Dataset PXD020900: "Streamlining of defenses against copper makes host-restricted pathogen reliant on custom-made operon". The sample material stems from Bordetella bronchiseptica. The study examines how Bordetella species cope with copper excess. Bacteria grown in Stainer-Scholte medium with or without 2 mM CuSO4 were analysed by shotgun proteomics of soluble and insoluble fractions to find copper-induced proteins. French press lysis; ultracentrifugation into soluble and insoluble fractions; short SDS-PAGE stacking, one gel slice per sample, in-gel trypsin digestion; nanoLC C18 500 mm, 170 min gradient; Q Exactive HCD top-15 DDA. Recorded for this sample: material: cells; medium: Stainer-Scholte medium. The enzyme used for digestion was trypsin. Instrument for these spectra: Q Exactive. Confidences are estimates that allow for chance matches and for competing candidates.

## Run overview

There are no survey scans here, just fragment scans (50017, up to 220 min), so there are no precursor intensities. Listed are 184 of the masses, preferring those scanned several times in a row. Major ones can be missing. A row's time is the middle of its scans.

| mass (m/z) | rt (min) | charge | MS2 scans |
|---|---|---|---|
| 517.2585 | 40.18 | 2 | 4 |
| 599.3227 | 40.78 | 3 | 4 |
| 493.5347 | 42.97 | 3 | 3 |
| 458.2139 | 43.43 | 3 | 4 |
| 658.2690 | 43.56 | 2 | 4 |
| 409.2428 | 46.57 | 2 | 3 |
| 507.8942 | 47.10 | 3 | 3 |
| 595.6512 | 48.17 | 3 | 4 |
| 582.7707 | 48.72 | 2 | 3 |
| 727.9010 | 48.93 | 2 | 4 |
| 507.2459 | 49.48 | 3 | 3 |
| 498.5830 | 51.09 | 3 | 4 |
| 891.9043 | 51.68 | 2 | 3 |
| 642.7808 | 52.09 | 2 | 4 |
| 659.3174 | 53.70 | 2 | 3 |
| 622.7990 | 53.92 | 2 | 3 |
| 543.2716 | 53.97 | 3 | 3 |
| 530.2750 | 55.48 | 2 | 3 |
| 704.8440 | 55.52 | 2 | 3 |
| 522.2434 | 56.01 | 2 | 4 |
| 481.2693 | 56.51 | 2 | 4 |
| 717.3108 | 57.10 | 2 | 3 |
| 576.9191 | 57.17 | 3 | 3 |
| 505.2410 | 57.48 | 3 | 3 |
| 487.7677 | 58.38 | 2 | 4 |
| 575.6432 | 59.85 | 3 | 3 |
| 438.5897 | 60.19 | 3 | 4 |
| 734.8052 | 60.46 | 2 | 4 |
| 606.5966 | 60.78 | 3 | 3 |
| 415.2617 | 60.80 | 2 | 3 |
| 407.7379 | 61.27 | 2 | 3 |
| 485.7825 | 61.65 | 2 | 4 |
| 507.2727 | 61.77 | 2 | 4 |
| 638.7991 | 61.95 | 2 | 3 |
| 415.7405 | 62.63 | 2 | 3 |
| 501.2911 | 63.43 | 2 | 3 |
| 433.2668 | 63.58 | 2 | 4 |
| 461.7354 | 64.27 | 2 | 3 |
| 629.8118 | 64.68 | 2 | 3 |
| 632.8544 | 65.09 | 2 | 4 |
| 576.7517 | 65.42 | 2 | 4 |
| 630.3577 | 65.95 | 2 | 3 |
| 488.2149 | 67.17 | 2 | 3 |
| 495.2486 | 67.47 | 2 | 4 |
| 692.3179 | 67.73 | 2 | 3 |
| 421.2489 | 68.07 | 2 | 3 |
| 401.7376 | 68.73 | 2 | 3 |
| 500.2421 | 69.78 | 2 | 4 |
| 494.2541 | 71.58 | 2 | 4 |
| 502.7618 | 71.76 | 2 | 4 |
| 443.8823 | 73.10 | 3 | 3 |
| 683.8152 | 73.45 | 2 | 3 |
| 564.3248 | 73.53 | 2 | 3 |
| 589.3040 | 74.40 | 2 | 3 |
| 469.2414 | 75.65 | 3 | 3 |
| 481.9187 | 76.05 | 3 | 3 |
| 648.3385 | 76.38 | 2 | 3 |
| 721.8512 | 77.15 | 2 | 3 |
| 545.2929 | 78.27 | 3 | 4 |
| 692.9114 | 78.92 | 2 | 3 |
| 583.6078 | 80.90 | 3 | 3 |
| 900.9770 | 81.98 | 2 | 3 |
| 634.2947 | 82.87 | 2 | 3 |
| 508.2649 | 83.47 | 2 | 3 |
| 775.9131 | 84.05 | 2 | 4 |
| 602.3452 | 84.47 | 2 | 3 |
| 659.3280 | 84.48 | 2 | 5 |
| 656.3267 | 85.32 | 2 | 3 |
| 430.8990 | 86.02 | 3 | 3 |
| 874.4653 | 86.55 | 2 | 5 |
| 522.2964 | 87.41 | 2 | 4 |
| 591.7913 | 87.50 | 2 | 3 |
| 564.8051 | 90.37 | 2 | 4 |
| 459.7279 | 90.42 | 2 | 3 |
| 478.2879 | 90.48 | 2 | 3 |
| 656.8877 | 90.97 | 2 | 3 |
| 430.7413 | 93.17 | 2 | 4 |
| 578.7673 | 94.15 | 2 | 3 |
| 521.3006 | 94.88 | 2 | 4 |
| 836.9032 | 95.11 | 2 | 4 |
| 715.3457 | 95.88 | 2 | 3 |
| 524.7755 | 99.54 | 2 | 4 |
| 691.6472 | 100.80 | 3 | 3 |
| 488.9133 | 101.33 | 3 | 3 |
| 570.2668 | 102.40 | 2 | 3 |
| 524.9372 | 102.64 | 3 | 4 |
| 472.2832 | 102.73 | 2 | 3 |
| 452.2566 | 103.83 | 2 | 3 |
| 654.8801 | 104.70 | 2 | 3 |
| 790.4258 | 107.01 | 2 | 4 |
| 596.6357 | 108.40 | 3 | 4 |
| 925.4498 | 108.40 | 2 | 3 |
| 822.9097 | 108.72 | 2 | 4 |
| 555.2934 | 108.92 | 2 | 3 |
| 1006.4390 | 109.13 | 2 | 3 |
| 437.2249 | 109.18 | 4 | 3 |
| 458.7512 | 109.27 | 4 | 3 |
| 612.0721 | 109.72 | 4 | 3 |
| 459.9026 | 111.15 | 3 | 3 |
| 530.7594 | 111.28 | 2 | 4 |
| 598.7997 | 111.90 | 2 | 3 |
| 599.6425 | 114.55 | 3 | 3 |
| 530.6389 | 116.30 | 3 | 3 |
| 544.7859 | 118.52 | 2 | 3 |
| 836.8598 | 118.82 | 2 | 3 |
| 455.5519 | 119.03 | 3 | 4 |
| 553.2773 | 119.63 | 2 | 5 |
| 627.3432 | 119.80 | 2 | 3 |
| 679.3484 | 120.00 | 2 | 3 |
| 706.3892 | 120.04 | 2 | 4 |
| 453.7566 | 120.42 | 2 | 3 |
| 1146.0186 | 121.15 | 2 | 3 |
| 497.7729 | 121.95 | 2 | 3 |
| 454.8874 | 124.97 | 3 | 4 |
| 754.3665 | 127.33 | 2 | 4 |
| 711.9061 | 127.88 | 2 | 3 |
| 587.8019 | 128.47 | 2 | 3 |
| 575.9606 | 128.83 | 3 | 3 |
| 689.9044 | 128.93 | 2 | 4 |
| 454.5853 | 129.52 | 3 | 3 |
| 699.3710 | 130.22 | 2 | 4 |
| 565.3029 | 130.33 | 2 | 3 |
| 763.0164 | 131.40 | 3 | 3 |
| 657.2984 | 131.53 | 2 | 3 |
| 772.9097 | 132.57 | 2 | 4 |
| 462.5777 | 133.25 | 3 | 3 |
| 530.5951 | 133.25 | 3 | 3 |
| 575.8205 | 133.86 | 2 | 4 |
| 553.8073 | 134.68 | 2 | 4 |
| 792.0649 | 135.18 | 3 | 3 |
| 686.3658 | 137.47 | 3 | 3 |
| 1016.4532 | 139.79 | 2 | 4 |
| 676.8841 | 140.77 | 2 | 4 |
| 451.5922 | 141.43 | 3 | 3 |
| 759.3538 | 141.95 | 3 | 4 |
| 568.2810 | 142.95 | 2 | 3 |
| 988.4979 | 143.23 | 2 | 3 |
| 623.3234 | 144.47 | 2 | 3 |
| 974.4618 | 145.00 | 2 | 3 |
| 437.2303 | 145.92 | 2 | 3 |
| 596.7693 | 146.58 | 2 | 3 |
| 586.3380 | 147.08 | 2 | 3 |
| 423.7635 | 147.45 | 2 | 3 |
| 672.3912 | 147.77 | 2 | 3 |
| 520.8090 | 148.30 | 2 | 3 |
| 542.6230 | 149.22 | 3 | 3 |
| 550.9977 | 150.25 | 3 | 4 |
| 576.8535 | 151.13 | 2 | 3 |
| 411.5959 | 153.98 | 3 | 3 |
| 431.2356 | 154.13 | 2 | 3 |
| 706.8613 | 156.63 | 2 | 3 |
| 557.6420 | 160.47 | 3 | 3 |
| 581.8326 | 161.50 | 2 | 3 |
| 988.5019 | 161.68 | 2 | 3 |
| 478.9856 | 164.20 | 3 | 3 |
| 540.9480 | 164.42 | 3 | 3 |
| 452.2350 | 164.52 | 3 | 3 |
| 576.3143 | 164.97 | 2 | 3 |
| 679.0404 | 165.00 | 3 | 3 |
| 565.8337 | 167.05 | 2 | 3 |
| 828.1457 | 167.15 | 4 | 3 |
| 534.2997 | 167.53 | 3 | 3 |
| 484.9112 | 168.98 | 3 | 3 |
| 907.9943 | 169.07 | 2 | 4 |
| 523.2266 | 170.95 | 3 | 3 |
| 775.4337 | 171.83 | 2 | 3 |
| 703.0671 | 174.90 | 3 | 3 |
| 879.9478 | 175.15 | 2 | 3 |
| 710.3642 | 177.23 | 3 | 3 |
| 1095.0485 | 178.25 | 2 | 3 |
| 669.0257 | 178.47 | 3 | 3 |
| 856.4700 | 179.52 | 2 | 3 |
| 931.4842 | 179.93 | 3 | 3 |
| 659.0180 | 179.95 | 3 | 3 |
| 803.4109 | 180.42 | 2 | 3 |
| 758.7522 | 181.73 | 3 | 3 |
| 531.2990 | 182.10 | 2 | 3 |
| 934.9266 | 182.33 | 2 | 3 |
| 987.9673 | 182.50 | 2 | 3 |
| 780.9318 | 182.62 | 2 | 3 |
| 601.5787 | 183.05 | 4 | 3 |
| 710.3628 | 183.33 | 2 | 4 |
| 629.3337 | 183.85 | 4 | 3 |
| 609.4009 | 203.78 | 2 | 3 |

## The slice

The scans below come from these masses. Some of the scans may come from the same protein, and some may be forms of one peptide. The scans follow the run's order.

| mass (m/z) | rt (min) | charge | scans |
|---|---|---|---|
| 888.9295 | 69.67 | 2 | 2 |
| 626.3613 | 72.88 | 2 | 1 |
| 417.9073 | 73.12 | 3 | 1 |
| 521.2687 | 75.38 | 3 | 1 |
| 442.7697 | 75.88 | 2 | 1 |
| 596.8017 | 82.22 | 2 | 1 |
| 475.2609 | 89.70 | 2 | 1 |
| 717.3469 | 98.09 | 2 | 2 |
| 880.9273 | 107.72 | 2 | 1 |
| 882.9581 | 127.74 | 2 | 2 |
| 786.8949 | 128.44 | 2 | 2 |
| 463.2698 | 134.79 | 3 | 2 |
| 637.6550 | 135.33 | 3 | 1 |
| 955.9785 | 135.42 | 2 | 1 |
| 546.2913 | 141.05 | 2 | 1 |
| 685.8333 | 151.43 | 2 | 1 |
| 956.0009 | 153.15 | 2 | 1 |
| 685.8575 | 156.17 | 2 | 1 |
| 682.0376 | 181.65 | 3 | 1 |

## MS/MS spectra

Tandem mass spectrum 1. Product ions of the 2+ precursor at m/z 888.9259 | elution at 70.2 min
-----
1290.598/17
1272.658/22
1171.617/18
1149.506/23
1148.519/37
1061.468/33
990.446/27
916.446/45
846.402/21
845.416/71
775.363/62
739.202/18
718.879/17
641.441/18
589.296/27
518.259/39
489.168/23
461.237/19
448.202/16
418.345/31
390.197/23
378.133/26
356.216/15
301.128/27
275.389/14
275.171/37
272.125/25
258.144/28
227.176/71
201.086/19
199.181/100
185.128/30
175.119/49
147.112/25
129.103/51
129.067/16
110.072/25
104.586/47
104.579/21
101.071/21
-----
Matched peaks: 147.112: y1 | 275.171: y2 | 390.197: y3 | 461.237: y4 | 518.259: y5 | 589.296: y6 | 845.416: y9 | 916.446: y10 | 227.176: b2 | 356.216: b3 | 129.103: y1-H2O | 258.144: y2-NH3 | 199.181: a2 | 378.133: internal-ETM(ox) | 101.071: imm Q
Leading candidate: LIETM(ox)EQAGAQAGADQK
ID confidence: 0.99
Runners-up: none found

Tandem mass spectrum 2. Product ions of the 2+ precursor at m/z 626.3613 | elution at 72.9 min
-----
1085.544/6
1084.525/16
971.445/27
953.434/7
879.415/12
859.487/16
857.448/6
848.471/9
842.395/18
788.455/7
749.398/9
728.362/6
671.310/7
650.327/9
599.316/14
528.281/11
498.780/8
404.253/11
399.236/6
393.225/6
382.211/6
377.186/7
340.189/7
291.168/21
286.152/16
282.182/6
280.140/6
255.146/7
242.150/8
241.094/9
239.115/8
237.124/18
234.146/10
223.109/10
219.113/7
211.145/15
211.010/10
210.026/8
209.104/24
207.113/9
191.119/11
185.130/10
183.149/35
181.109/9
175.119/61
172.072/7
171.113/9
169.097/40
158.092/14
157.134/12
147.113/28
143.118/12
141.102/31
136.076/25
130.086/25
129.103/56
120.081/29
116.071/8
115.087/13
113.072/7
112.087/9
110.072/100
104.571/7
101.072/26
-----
Matched peaks: 147.113: y1 | 234.146: y2 | 291.168: y3 | 404.253: y4 | 788.455: y8 | 859.487: y9 | 498.780: y10++ | 185.130: b2 | 393.225: b4 | 650.327: b7 | 749.398: b8 | 848.471: b9 | 129.103: y1-H2O | 130.086: y1-NH3 | 157.134: a2 | 280.140: internal-AAH | 110.072: imm H
Leading candidate: IAAHADAVVIGSK
ID confidence: 0.90
Runners-up: none found

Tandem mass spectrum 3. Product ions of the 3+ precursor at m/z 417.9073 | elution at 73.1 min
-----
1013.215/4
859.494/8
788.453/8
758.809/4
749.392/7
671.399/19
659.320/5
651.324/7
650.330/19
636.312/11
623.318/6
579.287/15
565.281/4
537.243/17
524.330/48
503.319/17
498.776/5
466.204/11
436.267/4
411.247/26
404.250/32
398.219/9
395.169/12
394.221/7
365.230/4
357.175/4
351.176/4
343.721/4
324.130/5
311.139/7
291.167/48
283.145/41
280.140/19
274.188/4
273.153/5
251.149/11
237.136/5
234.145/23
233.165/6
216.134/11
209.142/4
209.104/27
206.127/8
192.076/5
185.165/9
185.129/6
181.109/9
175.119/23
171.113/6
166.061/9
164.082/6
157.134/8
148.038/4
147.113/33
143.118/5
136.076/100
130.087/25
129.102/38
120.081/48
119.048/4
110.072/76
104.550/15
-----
Same neutral mass as scan 2, in a different charge state and at about the same time. The peaks in common include scan 2's b8, y1, y2, y3, y4, y8, y9 and y10++.
Matched peaks: 147.113: y1 | 234.145: y2 | 291.167: y3 | 404.250: y4 | 503.319: y5 | 788.453: y8 | 859.494: y9 | 498.776: y10++ | 185.129: b2 | 579.287: b6 | 650.330: b7 | 749.392: b8 | 129.102: y1-H2O | 130.087: y1-NH3 | 216.134: y2-H2O | 273.153: y3-H2O | 157.134: a2 | 280.140: internal-AAH | 324.130: internal-HAD | 351.176: internal-AAHA | 357.175: internal-ADAV | 395.169: internal-AHAD | 110.072: imm H
Leading candidate: IAAHADAVVIGSK
ID confidence: 0.99
Runners-up: none found

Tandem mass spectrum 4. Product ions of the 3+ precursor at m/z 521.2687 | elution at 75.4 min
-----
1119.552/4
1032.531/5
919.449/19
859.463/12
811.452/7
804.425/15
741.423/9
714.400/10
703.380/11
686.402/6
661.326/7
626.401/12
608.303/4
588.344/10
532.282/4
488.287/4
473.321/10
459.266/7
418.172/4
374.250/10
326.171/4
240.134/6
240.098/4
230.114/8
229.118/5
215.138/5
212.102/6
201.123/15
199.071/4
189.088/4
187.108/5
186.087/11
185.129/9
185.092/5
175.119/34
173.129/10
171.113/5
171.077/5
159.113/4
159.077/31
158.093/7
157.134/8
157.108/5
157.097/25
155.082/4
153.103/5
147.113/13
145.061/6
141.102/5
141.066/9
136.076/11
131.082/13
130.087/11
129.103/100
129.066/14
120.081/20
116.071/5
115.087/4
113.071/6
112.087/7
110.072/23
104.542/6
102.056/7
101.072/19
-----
Matched peaks: 147.113: y1 | 374.250: y3 | 473.321: y4 | 588.344: y5 | 703.380: y6 | 804.425: y7 | 919.449: y8 | 1032.531: y9 | 1119.552: y10 | 157.097: b2 | 130.087: y1-NH3 | 240.134: b3-H2O | 129.103: a2 | 186.087: internal-GAG | 212.102: internal-TGA-H2O | 230.114: internal-TGA | 112.087: imm R-NH3
Leading candidate: GVTGAGSLDTDDVARK
ID confidence: 0.90
Runners-up: none found

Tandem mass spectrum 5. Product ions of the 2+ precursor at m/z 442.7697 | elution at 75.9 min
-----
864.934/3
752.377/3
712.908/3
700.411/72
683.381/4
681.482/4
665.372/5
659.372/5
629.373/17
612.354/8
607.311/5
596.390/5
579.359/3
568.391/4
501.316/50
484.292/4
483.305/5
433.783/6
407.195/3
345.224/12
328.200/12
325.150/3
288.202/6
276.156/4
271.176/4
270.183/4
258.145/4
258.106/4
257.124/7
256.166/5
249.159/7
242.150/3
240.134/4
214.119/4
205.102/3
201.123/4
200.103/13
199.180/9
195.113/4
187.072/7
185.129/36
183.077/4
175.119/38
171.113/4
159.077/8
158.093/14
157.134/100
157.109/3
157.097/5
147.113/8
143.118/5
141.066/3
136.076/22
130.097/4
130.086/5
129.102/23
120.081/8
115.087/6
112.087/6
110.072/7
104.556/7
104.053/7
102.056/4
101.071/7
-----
Matched peaks: 175.119: y1 | 288.202: y2 | 345.224: y3 | 501.316: y5 | 629.373: y6 | 700.411: y7 | 185.129: b2 | 256.166: b3 | 157.109: y1-H2O | 158.093: y1-NH3 | 271.176: y2-NH3 | 328.200: y3-NH3 | 484.292: y5-NH3 | 612.354: y6-NH3 | 683.381: y7-NH3 | 157.134: a2 | 129.102: internal-GV-CO | 143.118: internal-GL-CO | 157.097: internal-GV | 171.113: internal-GL | 200.103: internal-AQ | 214.119: internal-GVG | 257.124: internal-AQG | 270.183: internal-VGL | 101.071: imm Q | 112.087: imm R-NH3
Leading candidate: AIAQGVGLR
ID confidence: 0.99
Runners-up: none found

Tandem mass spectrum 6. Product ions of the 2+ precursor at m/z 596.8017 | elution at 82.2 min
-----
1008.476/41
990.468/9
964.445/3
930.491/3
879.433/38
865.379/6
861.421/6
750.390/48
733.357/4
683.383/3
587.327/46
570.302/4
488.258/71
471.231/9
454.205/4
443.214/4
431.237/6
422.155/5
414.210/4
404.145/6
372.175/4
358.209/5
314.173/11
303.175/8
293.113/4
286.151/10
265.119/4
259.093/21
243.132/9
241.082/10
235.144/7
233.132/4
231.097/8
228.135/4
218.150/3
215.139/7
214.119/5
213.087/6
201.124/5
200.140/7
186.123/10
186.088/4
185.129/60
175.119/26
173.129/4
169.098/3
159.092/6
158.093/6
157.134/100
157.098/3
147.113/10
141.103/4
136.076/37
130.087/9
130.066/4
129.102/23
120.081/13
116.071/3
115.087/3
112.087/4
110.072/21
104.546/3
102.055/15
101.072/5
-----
Matched peaks: 175.119: y1 | 303.175: y2 | 431.237: y3 | 488.258: y4 | 587.327: y5 | 750.390: y6 | 879.433: y7 | 1008.476: y8 | 185.129: b2 | 314.173: b3 | 443.214: b4 | 158.093: y1-NH3 | 286.151: y2-NH3 | 414.210: y3-NH3 | 471.231: y4-NH3 | 570.302: y5-NH3 | 733.357: y6-NH3 | 861.421: y7-H2O | 990.468: y8-H2O | 157.134: a2 | 129.102: internal-VG-CO | 157.098: internal-VG | 186.088: internal-GQ | 215.139: internal-LE-CO | 231.097: internal-EE-CO | 241.082: internal-EE-H2O | 243.132: internal-LE | 259.093: internal-EE | 265.119: internal-EY-CO | 293.113: internal-EY | 372.175: internal-LEE | 404.145: internal-EEY-H2O | 422.155: internal-EEY | 101.072: imm Q | 102.055: imm E | 112.087: imm R-NH3 | 136.076: imm Y
Leading candidate: ALEEYVGQQR
ID confidence: 0.99
Runners-up: none found

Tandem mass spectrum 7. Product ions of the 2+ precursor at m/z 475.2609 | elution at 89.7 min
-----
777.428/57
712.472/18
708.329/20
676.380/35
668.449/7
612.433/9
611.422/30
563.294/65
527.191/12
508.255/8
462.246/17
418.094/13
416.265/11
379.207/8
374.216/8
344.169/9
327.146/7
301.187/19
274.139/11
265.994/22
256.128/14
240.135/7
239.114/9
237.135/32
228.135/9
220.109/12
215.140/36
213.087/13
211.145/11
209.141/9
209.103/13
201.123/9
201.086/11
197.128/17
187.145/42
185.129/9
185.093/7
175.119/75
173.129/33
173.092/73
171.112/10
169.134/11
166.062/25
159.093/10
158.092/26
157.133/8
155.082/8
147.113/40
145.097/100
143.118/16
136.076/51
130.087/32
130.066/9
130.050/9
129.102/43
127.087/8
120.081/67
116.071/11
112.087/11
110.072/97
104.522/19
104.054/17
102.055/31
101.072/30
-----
Matched peaks: 175.119: y1 | 462.246: y3 | 563.294: y4 | 676.380: y5 | 777.428: y6 | 173.092: b2 | 274.139: b3 | 158.092: y1-NH3 | 344.169: y2-NH3 | 155.082: b2-H2O | 256.128: b3-H2O | 145.097: a2 | 112.087: imm R-NH3 | 159.093: imm W
Leading candidate: TATLTTWR
ID confidence: 0.99
Runners-up: none found

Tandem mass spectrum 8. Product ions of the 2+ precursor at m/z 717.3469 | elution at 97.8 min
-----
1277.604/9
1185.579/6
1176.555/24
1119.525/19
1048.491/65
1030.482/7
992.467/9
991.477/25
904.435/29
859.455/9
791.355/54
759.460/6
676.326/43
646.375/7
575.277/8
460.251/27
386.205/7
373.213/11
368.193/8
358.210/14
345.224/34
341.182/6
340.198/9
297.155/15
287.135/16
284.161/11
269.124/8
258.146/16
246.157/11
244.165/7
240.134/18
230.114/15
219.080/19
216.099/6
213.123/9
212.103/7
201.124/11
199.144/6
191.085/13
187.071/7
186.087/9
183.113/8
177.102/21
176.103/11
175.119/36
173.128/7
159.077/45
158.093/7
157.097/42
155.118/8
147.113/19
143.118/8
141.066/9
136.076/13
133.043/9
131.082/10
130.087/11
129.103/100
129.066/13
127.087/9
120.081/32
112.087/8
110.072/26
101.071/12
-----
Against scan 4, this peptide measures about 128.11 Da lighter. Recurring here: scan 4's b2. Moved by the same mass: that scan's y4 to 345.224 (y3 here), y5 to 460.251 (y4 here), y6 to 575.277 (y5 here), y7 to 676.326 (y6 here), y8 to 791.355 (y7 here).
Matched peaks: 175.119: y1 | 246.157: y2 | 345.224: y3 | 460.251: y4 | 575.277: y5 | 676.326: y6 | 791.355: y7 | 904.435: y8 | 991.477: y9 | 1048.491: y10 | 1119.525: y11 | 1176.555: y12 | 1277.604: y13 | 157.097: b2 | 258.146: b3 | 386.205: b5 | 158.093: y1-NH3 | 1030.482: y10-H2O | 240.134: b3-H2O | 297.155: b4-H2O | 368.193: b5-H2O | 129.103: a2 | 358.210: a5 | 101.071: internal-GA-CO | 129.066: internal-GA | 131.082: internal-TG-CO | 141.066: internal-TG-H2O | 159.077: internal-TG | 173.128: internal-VT-CO | 183.113: internal-VT-H2O | 186.087: internal-GAG | 201.124: internal-VT | 212.103: internal-TGA-H2O | 216.099: internal-AGS | 230.114: internal-TGA | 287.135: internal-TGAG | 112.087: imm R-NH3
Leading candidate: GVTGAGSLDTDDVAR
ID confidence: 0.99
Runners-up: none found

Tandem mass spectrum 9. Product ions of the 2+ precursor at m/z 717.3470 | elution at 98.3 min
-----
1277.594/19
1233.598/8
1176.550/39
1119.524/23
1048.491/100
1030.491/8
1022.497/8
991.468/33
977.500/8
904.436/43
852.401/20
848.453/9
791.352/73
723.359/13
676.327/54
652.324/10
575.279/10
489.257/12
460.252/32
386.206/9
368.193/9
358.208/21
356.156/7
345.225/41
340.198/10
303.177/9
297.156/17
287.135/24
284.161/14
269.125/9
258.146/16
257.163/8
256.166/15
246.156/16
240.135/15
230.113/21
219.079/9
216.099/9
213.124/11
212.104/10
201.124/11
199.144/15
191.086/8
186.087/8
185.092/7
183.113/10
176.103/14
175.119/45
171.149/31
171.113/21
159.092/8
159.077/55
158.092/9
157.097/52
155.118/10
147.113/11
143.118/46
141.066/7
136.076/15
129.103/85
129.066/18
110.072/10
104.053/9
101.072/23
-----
The same precursor as scan 8. The peaks in common include that scan's y6, y7, y8, y9, y10, y11, y12 and y13.
Matched peaks: 175.119: y1 | 246.156: y2 | 345.225: y3 | 460.252: y4 | 575.279: y5 | 676.327: y6 | 791.352: y7 | 904.436: y8 | 991.468: y9 | 1048.491: y10 | 1119.524: y11 | 1176.550: y12 | 1277.594: y13 | 157.097: b2 | 258.146: b3 | 386.206: b5 | 158.092: y1-NH3 | 240.135: b3-H2O | 297.156: b4-H2O | 368.193: b5-H2O | 129.103: a2 | 358.208: a5 | 101.072: internal-GA-CO | 129.066: internal-GA | 141.066: internal-TG-H2O | 143.118: internal-VA-CO | 159.077: internal-TG | 171.113: internal-VA | 183.113: internal-VT-H2O | 186.087: internal-GAG | 201.124: internal-VT | 212.104: internal-TGA-H2O | 216.099: internal-AGS | 230.113: internal-TGA | 287.135: internal-TGAG
Leading candidate: GVTGAGSLDTDDVAR
ID confidence: 0.99
Runners-up: none found

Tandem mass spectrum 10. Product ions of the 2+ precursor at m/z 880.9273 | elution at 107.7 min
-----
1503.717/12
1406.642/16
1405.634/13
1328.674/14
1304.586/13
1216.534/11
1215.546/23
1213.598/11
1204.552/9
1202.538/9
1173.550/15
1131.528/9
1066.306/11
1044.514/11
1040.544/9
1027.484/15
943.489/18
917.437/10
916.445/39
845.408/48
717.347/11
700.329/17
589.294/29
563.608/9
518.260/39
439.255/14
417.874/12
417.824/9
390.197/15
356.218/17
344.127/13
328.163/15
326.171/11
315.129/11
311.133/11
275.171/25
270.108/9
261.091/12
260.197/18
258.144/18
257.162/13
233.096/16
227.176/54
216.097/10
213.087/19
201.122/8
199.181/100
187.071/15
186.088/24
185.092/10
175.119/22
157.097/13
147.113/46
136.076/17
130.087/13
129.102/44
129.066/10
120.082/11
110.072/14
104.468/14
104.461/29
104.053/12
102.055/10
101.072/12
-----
Compared with scan 1, this peptide measures about 16.00 Da lighter. Shared peaks include that scan's b2, b3, y1, y2, y3, y5 and y6.
Matched peaks: 147.113: y1 | 275.171: y2 | 390.197: y3 | 518.260: y5 | 589.294: y6 | 1173.550: y12 | 1304.586: y13 | 1405.634: y14 | 227.176: b2 | 356.218: b3 | 717.347: b6 | 845.408: b7 | 916.445: b8 | 129.102: y1-H2O | 130.087: y1-NH3 | 257.162: y2-H2O | 258.144: y2-NH3 | 700.329: y7-NH3 | 439.255: b4-H2O | 1027.484: b10-NH3 | 199.181: a2 | 129.066: internal-AG | 187.071: internal-AD | 233.096: internal-TM | 261.091: internal-ME | 315.129: internal-ADQ | 328.163: internal-QAGA | 101.072: imm Q | 102.055: imm E | 104.053: imm M | 1406.642: y14 isotope
Leading candidate: LIETMEQAGAQAGADQK
ID confidence: 0.99
Runners-up: none found

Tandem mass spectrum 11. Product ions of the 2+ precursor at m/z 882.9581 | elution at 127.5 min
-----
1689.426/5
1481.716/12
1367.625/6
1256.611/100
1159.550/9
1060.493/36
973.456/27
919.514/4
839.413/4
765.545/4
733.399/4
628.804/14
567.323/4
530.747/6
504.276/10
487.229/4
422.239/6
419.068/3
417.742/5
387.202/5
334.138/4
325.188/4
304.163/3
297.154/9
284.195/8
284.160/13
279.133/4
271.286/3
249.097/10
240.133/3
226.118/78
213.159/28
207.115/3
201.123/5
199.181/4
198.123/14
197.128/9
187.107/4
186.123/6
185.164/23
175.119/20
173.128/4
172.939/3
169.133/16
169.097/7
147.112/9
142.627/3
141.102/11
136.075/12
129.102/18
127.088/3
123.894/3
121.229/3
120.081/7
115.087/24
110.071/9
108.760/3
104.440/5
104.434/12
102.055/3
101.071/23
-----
Matched peaks: 175.119: y1 | 304.163: y2 | 504.276: y4 | 973.456: y8 | 487.229: y8++ | 1060.493: y9 | 530.747: y9++ | 1159.550: y10 | 1256.611: y11 | 628.804: y11++ | 1481.716: y13 | 213.159: b2 | 284.195: b3 | 1367.625: y12-NH3 | 185.164: a2 | 141.102: internal-AP-CO | 169.097: internal-AP | 169.133: internal-PV-CO | 173.128: internal-SI-CO | 187.107: internal-VS | 197.128: internal-PV | 198.123: internal-PQ-CO | 201.123: internal-SI | 226.118: internal-PQ | 284.160: internal-PVS | 297.154: internal-APQ | 325.188: internal-QPV | 422.239: internal-PQPV | 101.071: imm Q | 102.055: imm E
Leading candidate: IVAPQPVSPNEESIER
ID confidence: 0.99
Runners-up: none found

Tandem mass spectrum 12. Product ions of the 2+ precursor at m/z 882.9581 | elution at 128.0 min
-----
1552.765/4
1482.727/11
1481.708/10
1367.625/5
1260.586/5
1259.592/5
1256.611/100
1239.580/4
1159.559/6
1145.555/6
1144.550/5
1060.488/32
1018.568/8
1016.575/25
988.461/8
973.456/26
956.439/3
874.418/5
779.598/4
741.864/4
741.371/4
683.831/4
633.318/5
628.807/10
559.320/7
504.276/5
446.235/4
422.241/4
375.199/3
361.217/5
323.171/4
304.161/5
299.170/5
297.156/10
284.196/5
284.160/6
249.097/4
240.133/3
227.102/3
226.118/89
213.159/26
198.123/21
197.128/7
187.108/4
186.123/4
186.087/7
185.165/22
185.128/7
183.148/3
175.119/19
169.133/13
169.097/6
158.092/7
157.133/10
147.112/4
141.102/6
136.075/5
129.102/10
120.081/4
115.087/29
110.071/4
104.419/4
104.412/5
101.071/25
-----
Same precursor as scan 11. The peaks in common include that scan's y2, y4, y8, y9, y10, y11, y11++ and y13.
Matched peaks: 175.119: y1 | 304.161: y2 | 504.276: y4 | 633.318: y5 | 973.456: y8 | 1060.488: y9 | 1159.559: y10 | 1256.611: y11 | 628.807: y11++ | 1481.708: y13 | 741.371: y13++ | 1552.765: y14 | 213.159: b2 | 284.196: b3 | 158.092: y1-NH3 | 956.439: y8-NH3 | 1239.580: y11-NH3 | 683.831: y12-H2O++ | 185.165: a2 | 141.102: internal-AP-CO | 169.097: internal-AP | 169.133: internal-PV-CO | 187.108: internal-VS | 197.128: internal-PV | 198.123: internal-PQ-CO | 226.118: internal-PQ | 284.160: internal-PVS | 297.156: internal-APQ | 323.171: internal-PQP | 422.241: internal-PQPV | 101.071: imm Q
Leading candidate: IVAPQPVSPNEESIER
ID confidence: 0.99
Runners-up: none found

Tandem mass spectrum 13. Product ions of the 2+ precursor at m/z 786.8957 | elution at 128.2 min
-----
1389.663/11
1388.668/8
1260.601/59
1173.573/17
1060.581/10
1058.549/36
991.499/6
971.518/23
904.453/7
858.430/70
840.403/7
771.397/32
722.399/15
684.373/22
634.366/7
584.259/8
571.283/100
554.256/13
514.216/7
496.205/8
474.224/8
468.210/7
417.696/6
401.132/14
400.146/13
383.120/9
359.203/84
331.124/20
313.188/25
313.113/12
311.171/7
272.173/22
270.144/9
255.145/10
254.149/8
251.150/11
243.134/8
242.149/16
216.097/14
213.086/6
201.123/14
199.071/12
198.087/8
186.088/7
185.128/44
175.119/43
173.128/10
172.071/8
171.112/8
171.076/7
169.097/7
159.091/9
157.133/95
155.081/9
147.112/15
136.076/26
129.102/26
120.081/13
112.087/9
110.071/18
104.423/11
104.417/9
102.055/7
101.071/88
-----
Matched peaks: 175.119: y1 | 272.173: y2 | 359.203: y3 | 474.224: y4 | 571.283: y5 | 684.373: y6 | 771.397: y7 | 858.430: y8 | 971.518: y9 | 1058.549: y10 | 1173.573: y11 | 1260.601: y12 | 1388.668: y13 | 185.128: b2 | 313.188: b3 | 255.145: y2-NH3 | 554.256: y5-NH3 | 584.259: b6-H2O | 157.133: a2 | 173.128: internal-SL-CO | 198.087: internal-QS-H2O | 201.123: internal-SL | 213.086: internal-PD | 216.097: internal-QS | 242.149: internal-IQ | 313.113: internal-QSD-H2O | 331.124: internal-QSD | 101.071: imm Q | 112.087: imm R-NH3 | 1389.663: y13 isotope
Leading candidate: AIQSDSLSSLPDSPR
ID confidence: 0.99
Runners-up: none found

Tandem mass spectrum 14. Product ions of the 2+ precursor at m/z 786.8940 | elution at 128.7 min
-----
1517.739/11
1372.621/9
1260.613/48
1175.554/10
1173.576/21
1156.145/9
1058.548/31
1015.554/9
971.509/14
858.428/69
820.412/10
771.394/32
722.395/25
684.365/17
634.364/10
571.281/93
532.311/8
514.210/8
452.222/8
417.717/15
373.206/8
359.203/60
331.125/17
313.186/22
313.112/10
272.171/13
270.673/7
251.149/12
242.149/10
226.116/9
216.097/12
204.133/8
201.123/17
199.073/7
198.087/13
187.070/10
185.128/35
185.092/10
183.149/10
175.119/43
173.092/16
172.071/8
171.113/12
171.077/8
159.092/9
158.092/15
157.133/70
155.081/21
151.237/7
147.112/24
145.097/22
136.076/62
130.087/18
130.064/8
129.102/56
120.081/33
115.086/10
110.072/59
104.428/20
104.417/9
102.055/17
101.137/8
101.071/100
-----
Same precursor as scan 13. Shared peaks include scan 13's y5, y6, y7, y8, y9, y10, y11 and y12.
Matched peaks: 175.119: y1 | 272.171: y2 | 359.203: y3 | 571.281: y5 | 684.365: y6 | 771.394: y7 | 858.428: y8 | 971.509: y9 | 1058.548: y10 | 1173.576: y11 | 1260.613: y12 | 185.128: b2 | 313.186: b3 | 158.092: y1-NH3 | 157.133: a2 | 185.092: internal-SP | 198.087: internal-QS-H2O | 201.123: internal-SL | 216.097: internal-QS | 242.149: internal-IQ | 313.112: internal-QSD-H2O | 331.125: internal-QSD | 101.071: imm Q
Leading candidate: AIQSDSLSSLPDSPR
ID confidence: 0.99
Runners-up: none found

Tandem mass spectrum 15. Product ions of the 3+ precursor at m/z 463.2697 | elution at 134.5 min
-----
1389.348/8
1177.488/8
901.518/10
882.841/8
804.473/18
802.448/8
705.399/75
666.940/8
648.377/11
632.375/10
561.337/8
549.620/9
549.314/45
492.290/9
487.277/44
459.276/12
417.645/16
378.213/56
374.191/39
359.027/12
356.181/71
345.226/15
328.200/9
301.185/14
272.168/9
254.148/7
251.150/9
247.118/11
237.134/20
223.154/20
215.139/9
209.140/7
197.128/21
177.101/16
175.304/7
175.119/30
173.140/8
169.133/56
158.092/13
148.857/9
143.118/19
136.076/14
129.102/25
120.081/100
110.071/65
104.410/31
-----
Matched peaks: 175.119: y1 | 345.226: y3 | 492.290: y4 | 549.314: y5 | 648.377: y6 | 705.399: y7 | 804.473: y8 | 901.518: y9 | 237.134: b2 | 374.191: b3 | 487.277: b4 | 158.092: y1-NH3 | 328.200: y3-NH3 | 356.181: b3-H2O | 209.140: a2 | 169.133: internal-PV-CO | 197.128: internal-PV | 223.154: internal-HI-CO | 251.150: internal-HI | 254.148: internal-PVG | 110.071: imm H | 120.081: imm F
Leading candidate: HVHIPVGVGFGIR
ID confidence: 0.99
Runners-up: none found

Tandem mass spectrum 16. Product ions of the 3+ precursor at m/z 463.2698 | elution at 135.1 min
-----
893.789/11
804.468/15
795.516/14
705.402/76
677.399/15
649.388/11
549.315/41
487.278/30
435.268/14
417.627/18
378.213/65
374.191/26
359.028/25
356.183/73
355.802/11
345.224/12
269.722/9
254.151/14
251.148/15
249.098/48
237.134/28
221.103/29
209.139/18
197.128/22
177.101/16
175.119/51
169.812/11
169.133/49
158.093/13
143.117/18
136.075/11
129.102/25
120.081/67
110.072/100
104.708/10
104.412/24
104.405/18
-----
The same precursor as scan 15. Recurring here: scan 15's b2, b3, b4, y1, y3, y5, y7 and y8.
Matched peaks: 175.119: y1 | 345.224: y3 | 549.315: y5 | 705.402: y7 | 804.468: y8 | 237.134: b2 | 374.191: b3 | 487.278: b4 | 158.093: y1-NH3 | 356.183: b3-H2O | 209.139: a2 | 169.133: internal-PV-CO | 197.128: internal-PV | 251.148: internal-HI | 254.151: internal-PVG | 110.072: imm H | 120.081: imm F
Leading candidate: HVHIPVGVGFGIR
ID confidence: 0.99
Runners-up: none found

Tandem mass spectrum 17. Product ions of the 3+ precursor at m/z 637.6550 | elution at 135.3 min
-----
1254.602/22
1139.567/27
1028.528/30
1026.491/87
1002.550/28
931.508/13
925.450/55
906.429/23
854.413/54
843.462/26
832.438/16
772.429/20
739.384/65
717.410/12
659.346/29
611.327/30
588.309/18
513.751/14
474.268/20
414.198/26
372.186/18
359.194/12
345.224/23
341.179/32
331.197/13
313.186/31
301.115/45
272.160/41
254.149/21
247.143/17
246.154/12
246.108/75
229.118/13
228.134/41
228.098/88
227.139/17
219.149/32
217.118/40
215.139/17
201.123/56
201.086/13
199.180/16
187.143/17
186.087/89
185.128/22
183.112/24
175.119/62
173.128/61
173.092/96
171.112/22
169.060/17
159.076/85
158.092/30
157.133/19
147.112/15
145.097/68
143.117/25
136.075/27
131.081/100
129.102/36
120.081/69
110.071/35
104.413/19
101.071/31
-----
Matched peaks: 175.119: y1 | 246.154: y2 | 345.224: y3 | 474.268: y4 | 611.327: y5 | 739.384: y7 | 854.413: y8 | 925.450: y9 | 1026.491: y10 | 513.751: y10++ | 1139.567: y11 | 1254.602: y12 | 159.076: b2 | 246.108: b3 | 359.194: b4 | 158.092: y1-NH3 | 228.098: b3-H2O | 341.179: b4-H2O | 131.081: a2 | 331.197: a4 | 143.117: internal-VA-CO | 145.097: internal-TA-CO | 171.112: internal-VA | 173.092: internal-TA | 173.128: internal-SL-CO | 183.112: internal-SL-H2O | 186.087: internal-NA | 187.143: internal-IT-CO | 201.123: internal-SL | 215.139: internal-IT | 228.134: internal-LN | 229.118: internal-DI | 254.149: internal-ASL-H2O | 272.160: internal-ASL | 301.115: internal-NAD | 414.198: internal-LNAD | 110.071: imm H
Leading candidate: SASLLNADITADGAHEVAR
ID confidence: 0.99
Runners-up: none found

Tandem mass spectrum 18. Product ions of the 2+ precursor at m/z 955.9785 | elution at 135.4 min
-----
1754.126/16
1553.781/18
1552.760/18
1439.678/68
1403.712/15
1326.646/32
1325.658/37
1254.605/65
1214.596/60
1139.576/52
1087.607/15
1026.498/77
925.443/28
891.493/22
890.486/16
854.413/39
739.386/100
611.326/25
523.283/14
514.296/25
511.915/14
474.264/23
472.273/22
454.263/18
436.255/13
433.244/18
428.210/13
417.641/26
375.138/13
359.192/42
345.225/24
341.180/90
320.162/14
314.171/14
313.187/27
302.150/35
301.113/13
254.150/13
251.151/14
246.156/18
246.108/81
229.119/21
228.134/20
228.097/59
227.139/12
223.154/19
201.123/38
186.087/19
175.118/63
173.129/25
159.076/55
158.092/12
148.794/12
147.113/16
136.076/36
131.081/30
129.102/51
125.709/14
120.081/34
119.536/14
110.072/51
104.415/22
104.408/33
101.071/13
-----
Same neutral mass as scan 17, in a different charge state and at about the same time. Shared peaks include that scan's y4, y5, y7, y8, y9, y10, y11 and y12.
Matched peaks: 175.118: y1 | 246.156: y2 | 345.225: y3 | 474.264: y4 | 611.326: y5 | 739.386: y7 | 854.413: y8 | 925.443: y9 | 1026.498: y10 | 1139.576: y11 | 1254.605: y12 | 1325.658: y13 | 1439.678: y14 | 1552.760: y15 | 159.076: b2 | 246.108: b3 | 359.192: b4 | 472.273: b5 | 158.092: y1-NH3 | 228.097: b3-H2O | 341.180: b4-H2O | 454.263: b5-H2O | 131.081: a2 | 173.129: internal-SL-CO | 186.087: internal-NA | 201.123: internal-SL | 228.134: internal-LN | 229.119: internal-DI | 301.113: internal-NAD | 110.072: imm H
Leading candidate: SASLLNADITADGAHEVAR
ID confidence: 0.99
Runners-up: none found

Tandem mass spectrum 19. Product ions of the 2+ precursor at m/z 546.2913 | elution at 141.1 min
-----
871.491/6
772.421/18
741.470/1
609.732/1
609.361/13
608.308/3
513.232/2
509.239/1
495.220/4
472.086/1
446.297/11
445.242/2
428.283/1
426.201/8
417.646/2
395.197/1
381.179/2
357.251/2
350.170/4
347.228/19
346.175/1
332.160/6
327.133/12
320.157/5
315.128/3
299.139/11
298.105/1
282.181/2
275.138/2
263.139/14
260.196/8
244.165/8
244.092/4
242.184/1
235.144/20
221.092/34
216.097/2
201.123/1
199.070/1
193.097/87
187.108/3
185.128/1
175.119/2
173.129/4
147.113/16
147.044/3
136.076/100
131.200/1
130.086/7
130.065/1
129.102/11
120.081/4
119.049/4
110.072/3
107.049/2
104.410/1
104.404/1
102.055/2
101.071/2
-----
Matched peaks: 147.113: y1 | 260.196: y2 | 347.228: y3 | 446.297: y4 | 609.361: y5 | 772.421: y6 | 871.491: y7 | 221.092: b2 | 320.157: b3 | 129.102: y1-H2O | 130.086: y1-NH3 | 242.184: y2-H2O | 428.283: y4-H2O | 193.097: a2 | 173.129: internal-SL-CO | 187.108: internal-VS | 201.123: internal-SL | 235.144: internal-YV-CO | 263.139: internal-YV | 299.139: internal-YY-CO | 327.133: internal-YY | 332.160: internal-YVS-H2O | 350.170: internal-YVS | 426.201: internal-YVY | 513.232: internal-YYVS | 136.076: imm Y
Leading candidate: GYVYYVSLK
ID confidence: 0.99
Runners-up: none found

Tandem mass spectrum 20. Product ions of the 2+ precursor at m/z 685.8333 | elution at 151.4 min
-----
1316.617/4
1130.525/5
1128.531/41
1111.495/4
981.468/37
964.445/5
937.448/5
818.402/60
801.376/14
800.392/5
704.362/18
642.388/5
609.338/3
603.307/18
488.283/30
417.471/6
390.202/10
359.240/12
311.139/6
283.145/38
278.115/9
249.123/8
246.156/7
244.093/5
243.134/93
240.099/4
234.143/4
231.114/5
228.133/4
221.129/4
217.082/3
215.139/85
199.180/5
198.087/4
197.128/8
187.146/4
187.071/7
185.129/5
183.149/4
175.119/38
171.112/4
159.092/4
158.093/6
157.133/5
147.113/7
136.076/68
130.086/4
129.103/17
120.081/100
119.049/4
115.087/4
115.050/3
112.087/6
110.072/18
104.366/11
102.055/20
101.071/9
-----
Matched peaks: 175.119: y1 | 246.156: y2 | 359.240: y3 | 488.283: y4 | 603.307: y5 | 704.362: y6 | 818.402: y7 | 981.468: y8 | 1128.531: y9 | 243.134: b2 | 390.202: b3 | 158.093: y1-NH3 | 800.392: y7-H2O | 801.376: y7-NH3 | 964.445: y8-NH3 | 1111.495: y9-NH3 | 215.139: a2 | 157.133: internal-LA-CO | 185.129: internal-LA | 217.082: internal-TD | 278.115: internal-YN | 283.145: internal-FY-CO | 311.139: internal-FY | 102.055: imm E | 112.087: imm R-NH3 | 120.081: imm F | 136.076: imm Y
Leading candidate: LEFYNTDELAR
ID confidence: 0.99
Runners-up: none found

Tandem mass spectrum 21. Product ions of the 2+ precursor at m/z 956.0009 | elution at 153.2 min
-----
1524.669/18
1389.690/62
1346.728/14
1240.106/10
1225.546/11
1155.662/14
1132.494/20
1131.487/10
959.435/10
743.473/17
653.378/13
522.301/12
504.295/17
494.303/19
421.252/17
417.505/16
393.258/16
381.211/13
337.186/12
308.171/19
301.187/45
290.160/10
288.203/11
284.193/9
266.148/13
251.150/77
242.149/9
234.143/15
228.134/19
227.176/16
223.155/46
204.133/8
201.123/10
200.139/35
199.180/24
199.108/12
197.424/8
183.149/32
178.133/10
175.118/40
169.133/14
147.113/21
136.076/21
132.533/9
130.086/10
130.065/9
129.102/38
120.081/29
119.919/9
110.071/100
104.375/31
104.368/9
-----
Matched peaks: 147.113: y1 | 234.143: y2 | 381.211: y3 | 494.303: y4 | 1389.690: y15 | 251.150: b2 | 308.171: b3 | 421.252: b4 | 522.301: b5 | 129.102: y1-H2O | 130.086: y1-NH3 | 290.160: b3-H2O | 504.295: b5-H2O | 223.155: a2 | 393.258: a4 | 199.108: internal-TP | 266.148: internal-PPA | 284.193: internal-LGL | 337.186: internal-PPAA | 110.071: imm H | 120.081: imm F
Leading candidate: HLGLTPPAAASGGTGELFSK
ID confidence: 0.90
Runners-up: none found

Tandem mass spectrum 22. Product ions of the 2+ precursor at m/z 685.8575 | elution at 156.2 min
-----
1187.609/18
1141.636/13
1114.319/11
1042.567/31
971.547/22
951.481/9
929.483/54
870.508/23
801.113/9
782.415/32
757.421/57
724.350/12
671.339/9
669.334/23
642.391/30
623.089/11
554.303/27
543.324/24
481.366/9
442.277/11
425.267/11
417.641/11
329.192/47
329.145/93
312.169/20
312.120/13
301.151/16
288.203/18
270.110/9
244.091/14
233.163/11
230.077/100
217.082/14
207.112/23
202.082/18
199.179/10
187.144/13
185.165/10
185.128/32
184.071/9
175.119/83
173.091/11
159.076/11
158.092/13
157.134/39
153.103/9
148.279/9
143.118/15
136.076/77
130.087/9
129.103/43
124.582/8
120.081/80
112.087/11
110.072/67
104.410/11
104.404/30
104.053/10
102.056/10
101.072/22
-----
Matched peaks: 175.119: y1 | 554.303: y4 | 669.334: y5 | 782.415: y6 | 929.483: y7 | 1042.567: y8 | 1141.636: y9 | 230.077: b2 | 329.145: b3 | 158.092: y1-NH3 | 312.120: b3-NH3 | 202.082: a2 | 301.151: a3 | 102.056: imm E | 110.072: imm H | 112.087: imm R-NH3 | 120.081: imm F
Leading candidate: NDVLFIDEIHR
ID confidence: 0.98
Runners-up: none found
Probably co-isolated: LASETIDVTLPGR (2+), giving 185.128: b2 | 329.192: y3 | 442.277: y4 | 543.324: y5 | 642.391: y6 | 757.421: y7 | 870.508: y8 | 971.547: y9

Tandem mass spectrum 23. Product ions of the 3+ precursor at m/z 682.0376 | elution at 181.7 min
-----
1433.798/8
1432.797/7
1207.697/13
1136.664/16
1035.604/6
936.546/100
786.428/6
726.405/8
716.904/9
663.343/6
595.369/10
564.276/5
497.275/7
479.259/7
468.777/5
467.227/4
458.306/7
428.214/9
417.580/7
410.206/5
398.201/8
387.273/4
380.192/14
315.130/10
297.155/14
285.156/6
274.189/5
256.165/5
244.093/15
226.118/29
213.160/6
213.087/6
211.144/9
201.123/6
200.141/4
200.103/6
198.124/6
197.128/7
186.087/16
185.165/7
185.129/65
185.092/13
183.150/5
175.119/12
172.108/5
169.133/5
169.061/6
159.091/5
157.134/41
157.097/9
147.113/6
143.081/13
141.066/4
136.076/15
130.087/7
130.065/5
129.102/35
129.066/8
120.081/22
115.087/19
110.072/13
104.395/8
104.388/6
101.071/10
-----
Matched peaks: 175.119: y1 | 274.189: y2 | 387.273: y3 | 458.306: y4 | 595.369: y5 | 726.405: y6 | 936.546: y8 | 468.777: y8++ | 1035.604: y9 | 1136.664: y10 | 1207.697: y11 | 1432.797: y13 | 716.904: y13++ | 185.129: b2 | 256.165: b3 | 428.214: b5 | 410.206: b5-H2O | 157.134: a2 | 115.087: internal-AA-CO | 129.066: internal-AG | 143.081: internal-AA | 157.097: internal-PS-CO | 169.133: internal-VP-CO | 172.108: internal-QA-CO | 183.150: internal-PL-CO | 185.092: internal-PS | 185.165: internal-LV-CO | 197.128: internal-VP | 198.124: internal-PQ-CO | 200.103: internal-QA | 201.123: internal-TV | 211.144: internal-PL | 213.087: internal-DP | 213.160: internal-LV | 226.118: internal-PQ | 244.093: internal-AGD | 297.155: internal-PQA | 315.130: internal-AAGD | 398.201: internal-PQAT | 497.275: internal-PQATV | 101.071: imm Q | 110.072: imm H | 1433.798: y13 isotope
Leading candidate: IAAGDPSPQATVPLMHALVR
ID confidence: 0.99
Runners-up: none found

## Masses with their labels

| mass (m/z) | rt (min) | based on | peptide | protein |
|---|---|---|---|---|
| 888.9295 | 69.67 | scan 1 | LIETM(ox)EQAGAQAGADQK | trpA |
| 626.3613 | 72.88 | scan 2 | IAAHADAVVIGSK | trpA |
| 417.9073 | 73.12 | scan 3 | IAAHADAVVIGSK | trpA |
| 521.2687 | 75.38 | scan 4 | GVTGAGSLDTDDVARK | trpA |
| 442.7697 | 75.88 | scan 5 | AIAQGVGLR | trpA |
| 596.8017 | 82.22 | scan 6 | ALEEYVGQQR | ruvB |
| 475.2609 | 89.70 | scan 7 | TATLTTWR | ruvB |
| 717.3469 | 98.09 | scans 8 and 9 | GVTGAGSLDTDDVAR | trpA |
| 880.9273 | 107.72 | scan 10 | LIETMEQAGAQAGADQK | trpA |
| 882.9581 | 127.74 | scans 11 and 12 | IVAPQPVSPNEESIER | ruvB |
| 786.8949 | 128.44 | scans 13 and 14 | AIQSDSLSSLPDSPR | ruvB |
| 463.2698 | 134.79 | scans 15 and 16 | HVHIPVGVGFGIR | trpA |
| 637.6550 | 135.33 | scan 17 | SASLLNADITADGAHEVAR | ruvB |
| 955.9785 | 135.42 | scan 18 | SASLLNADITADGAHEVAR | ruvB |
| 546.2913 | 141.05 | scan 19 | GYVYYVSLK | trpA |
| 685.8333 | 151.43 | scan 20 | LEFYNTDELAR | ruvB |
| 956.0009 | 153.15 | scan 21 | HLGLTPPAAASGGTGELFSK | ruvB |
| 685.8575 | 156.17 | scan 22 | NDVLFIDEIHR | ruvB |
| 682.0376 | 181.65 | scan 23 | IAAGDPSPQATVPLMHALVR | trpA |

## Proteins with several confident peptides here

- Scans 1, 2, 3, 4, 5, 8, 9, 10, 15, 16, 19 and 23: 8 peptides of Tryptophan synthase alpha chain (trpA, Q7WD05). These scans cover residues 27-46, 75-83, 176-200, 207-219 and 227-256 of its 285 residues.
- Scans 6, 7, 11, 12, 13, 14, 17, 18, 20, 21 and 22: 8 peptides of Holliday junction branch migration complex subunit RuvB (ruvB, Q7WGB3). These scans cover residues 2-32, 38-47, 118-128, 192-202, 207-225 and 330-357 of its 357 residues.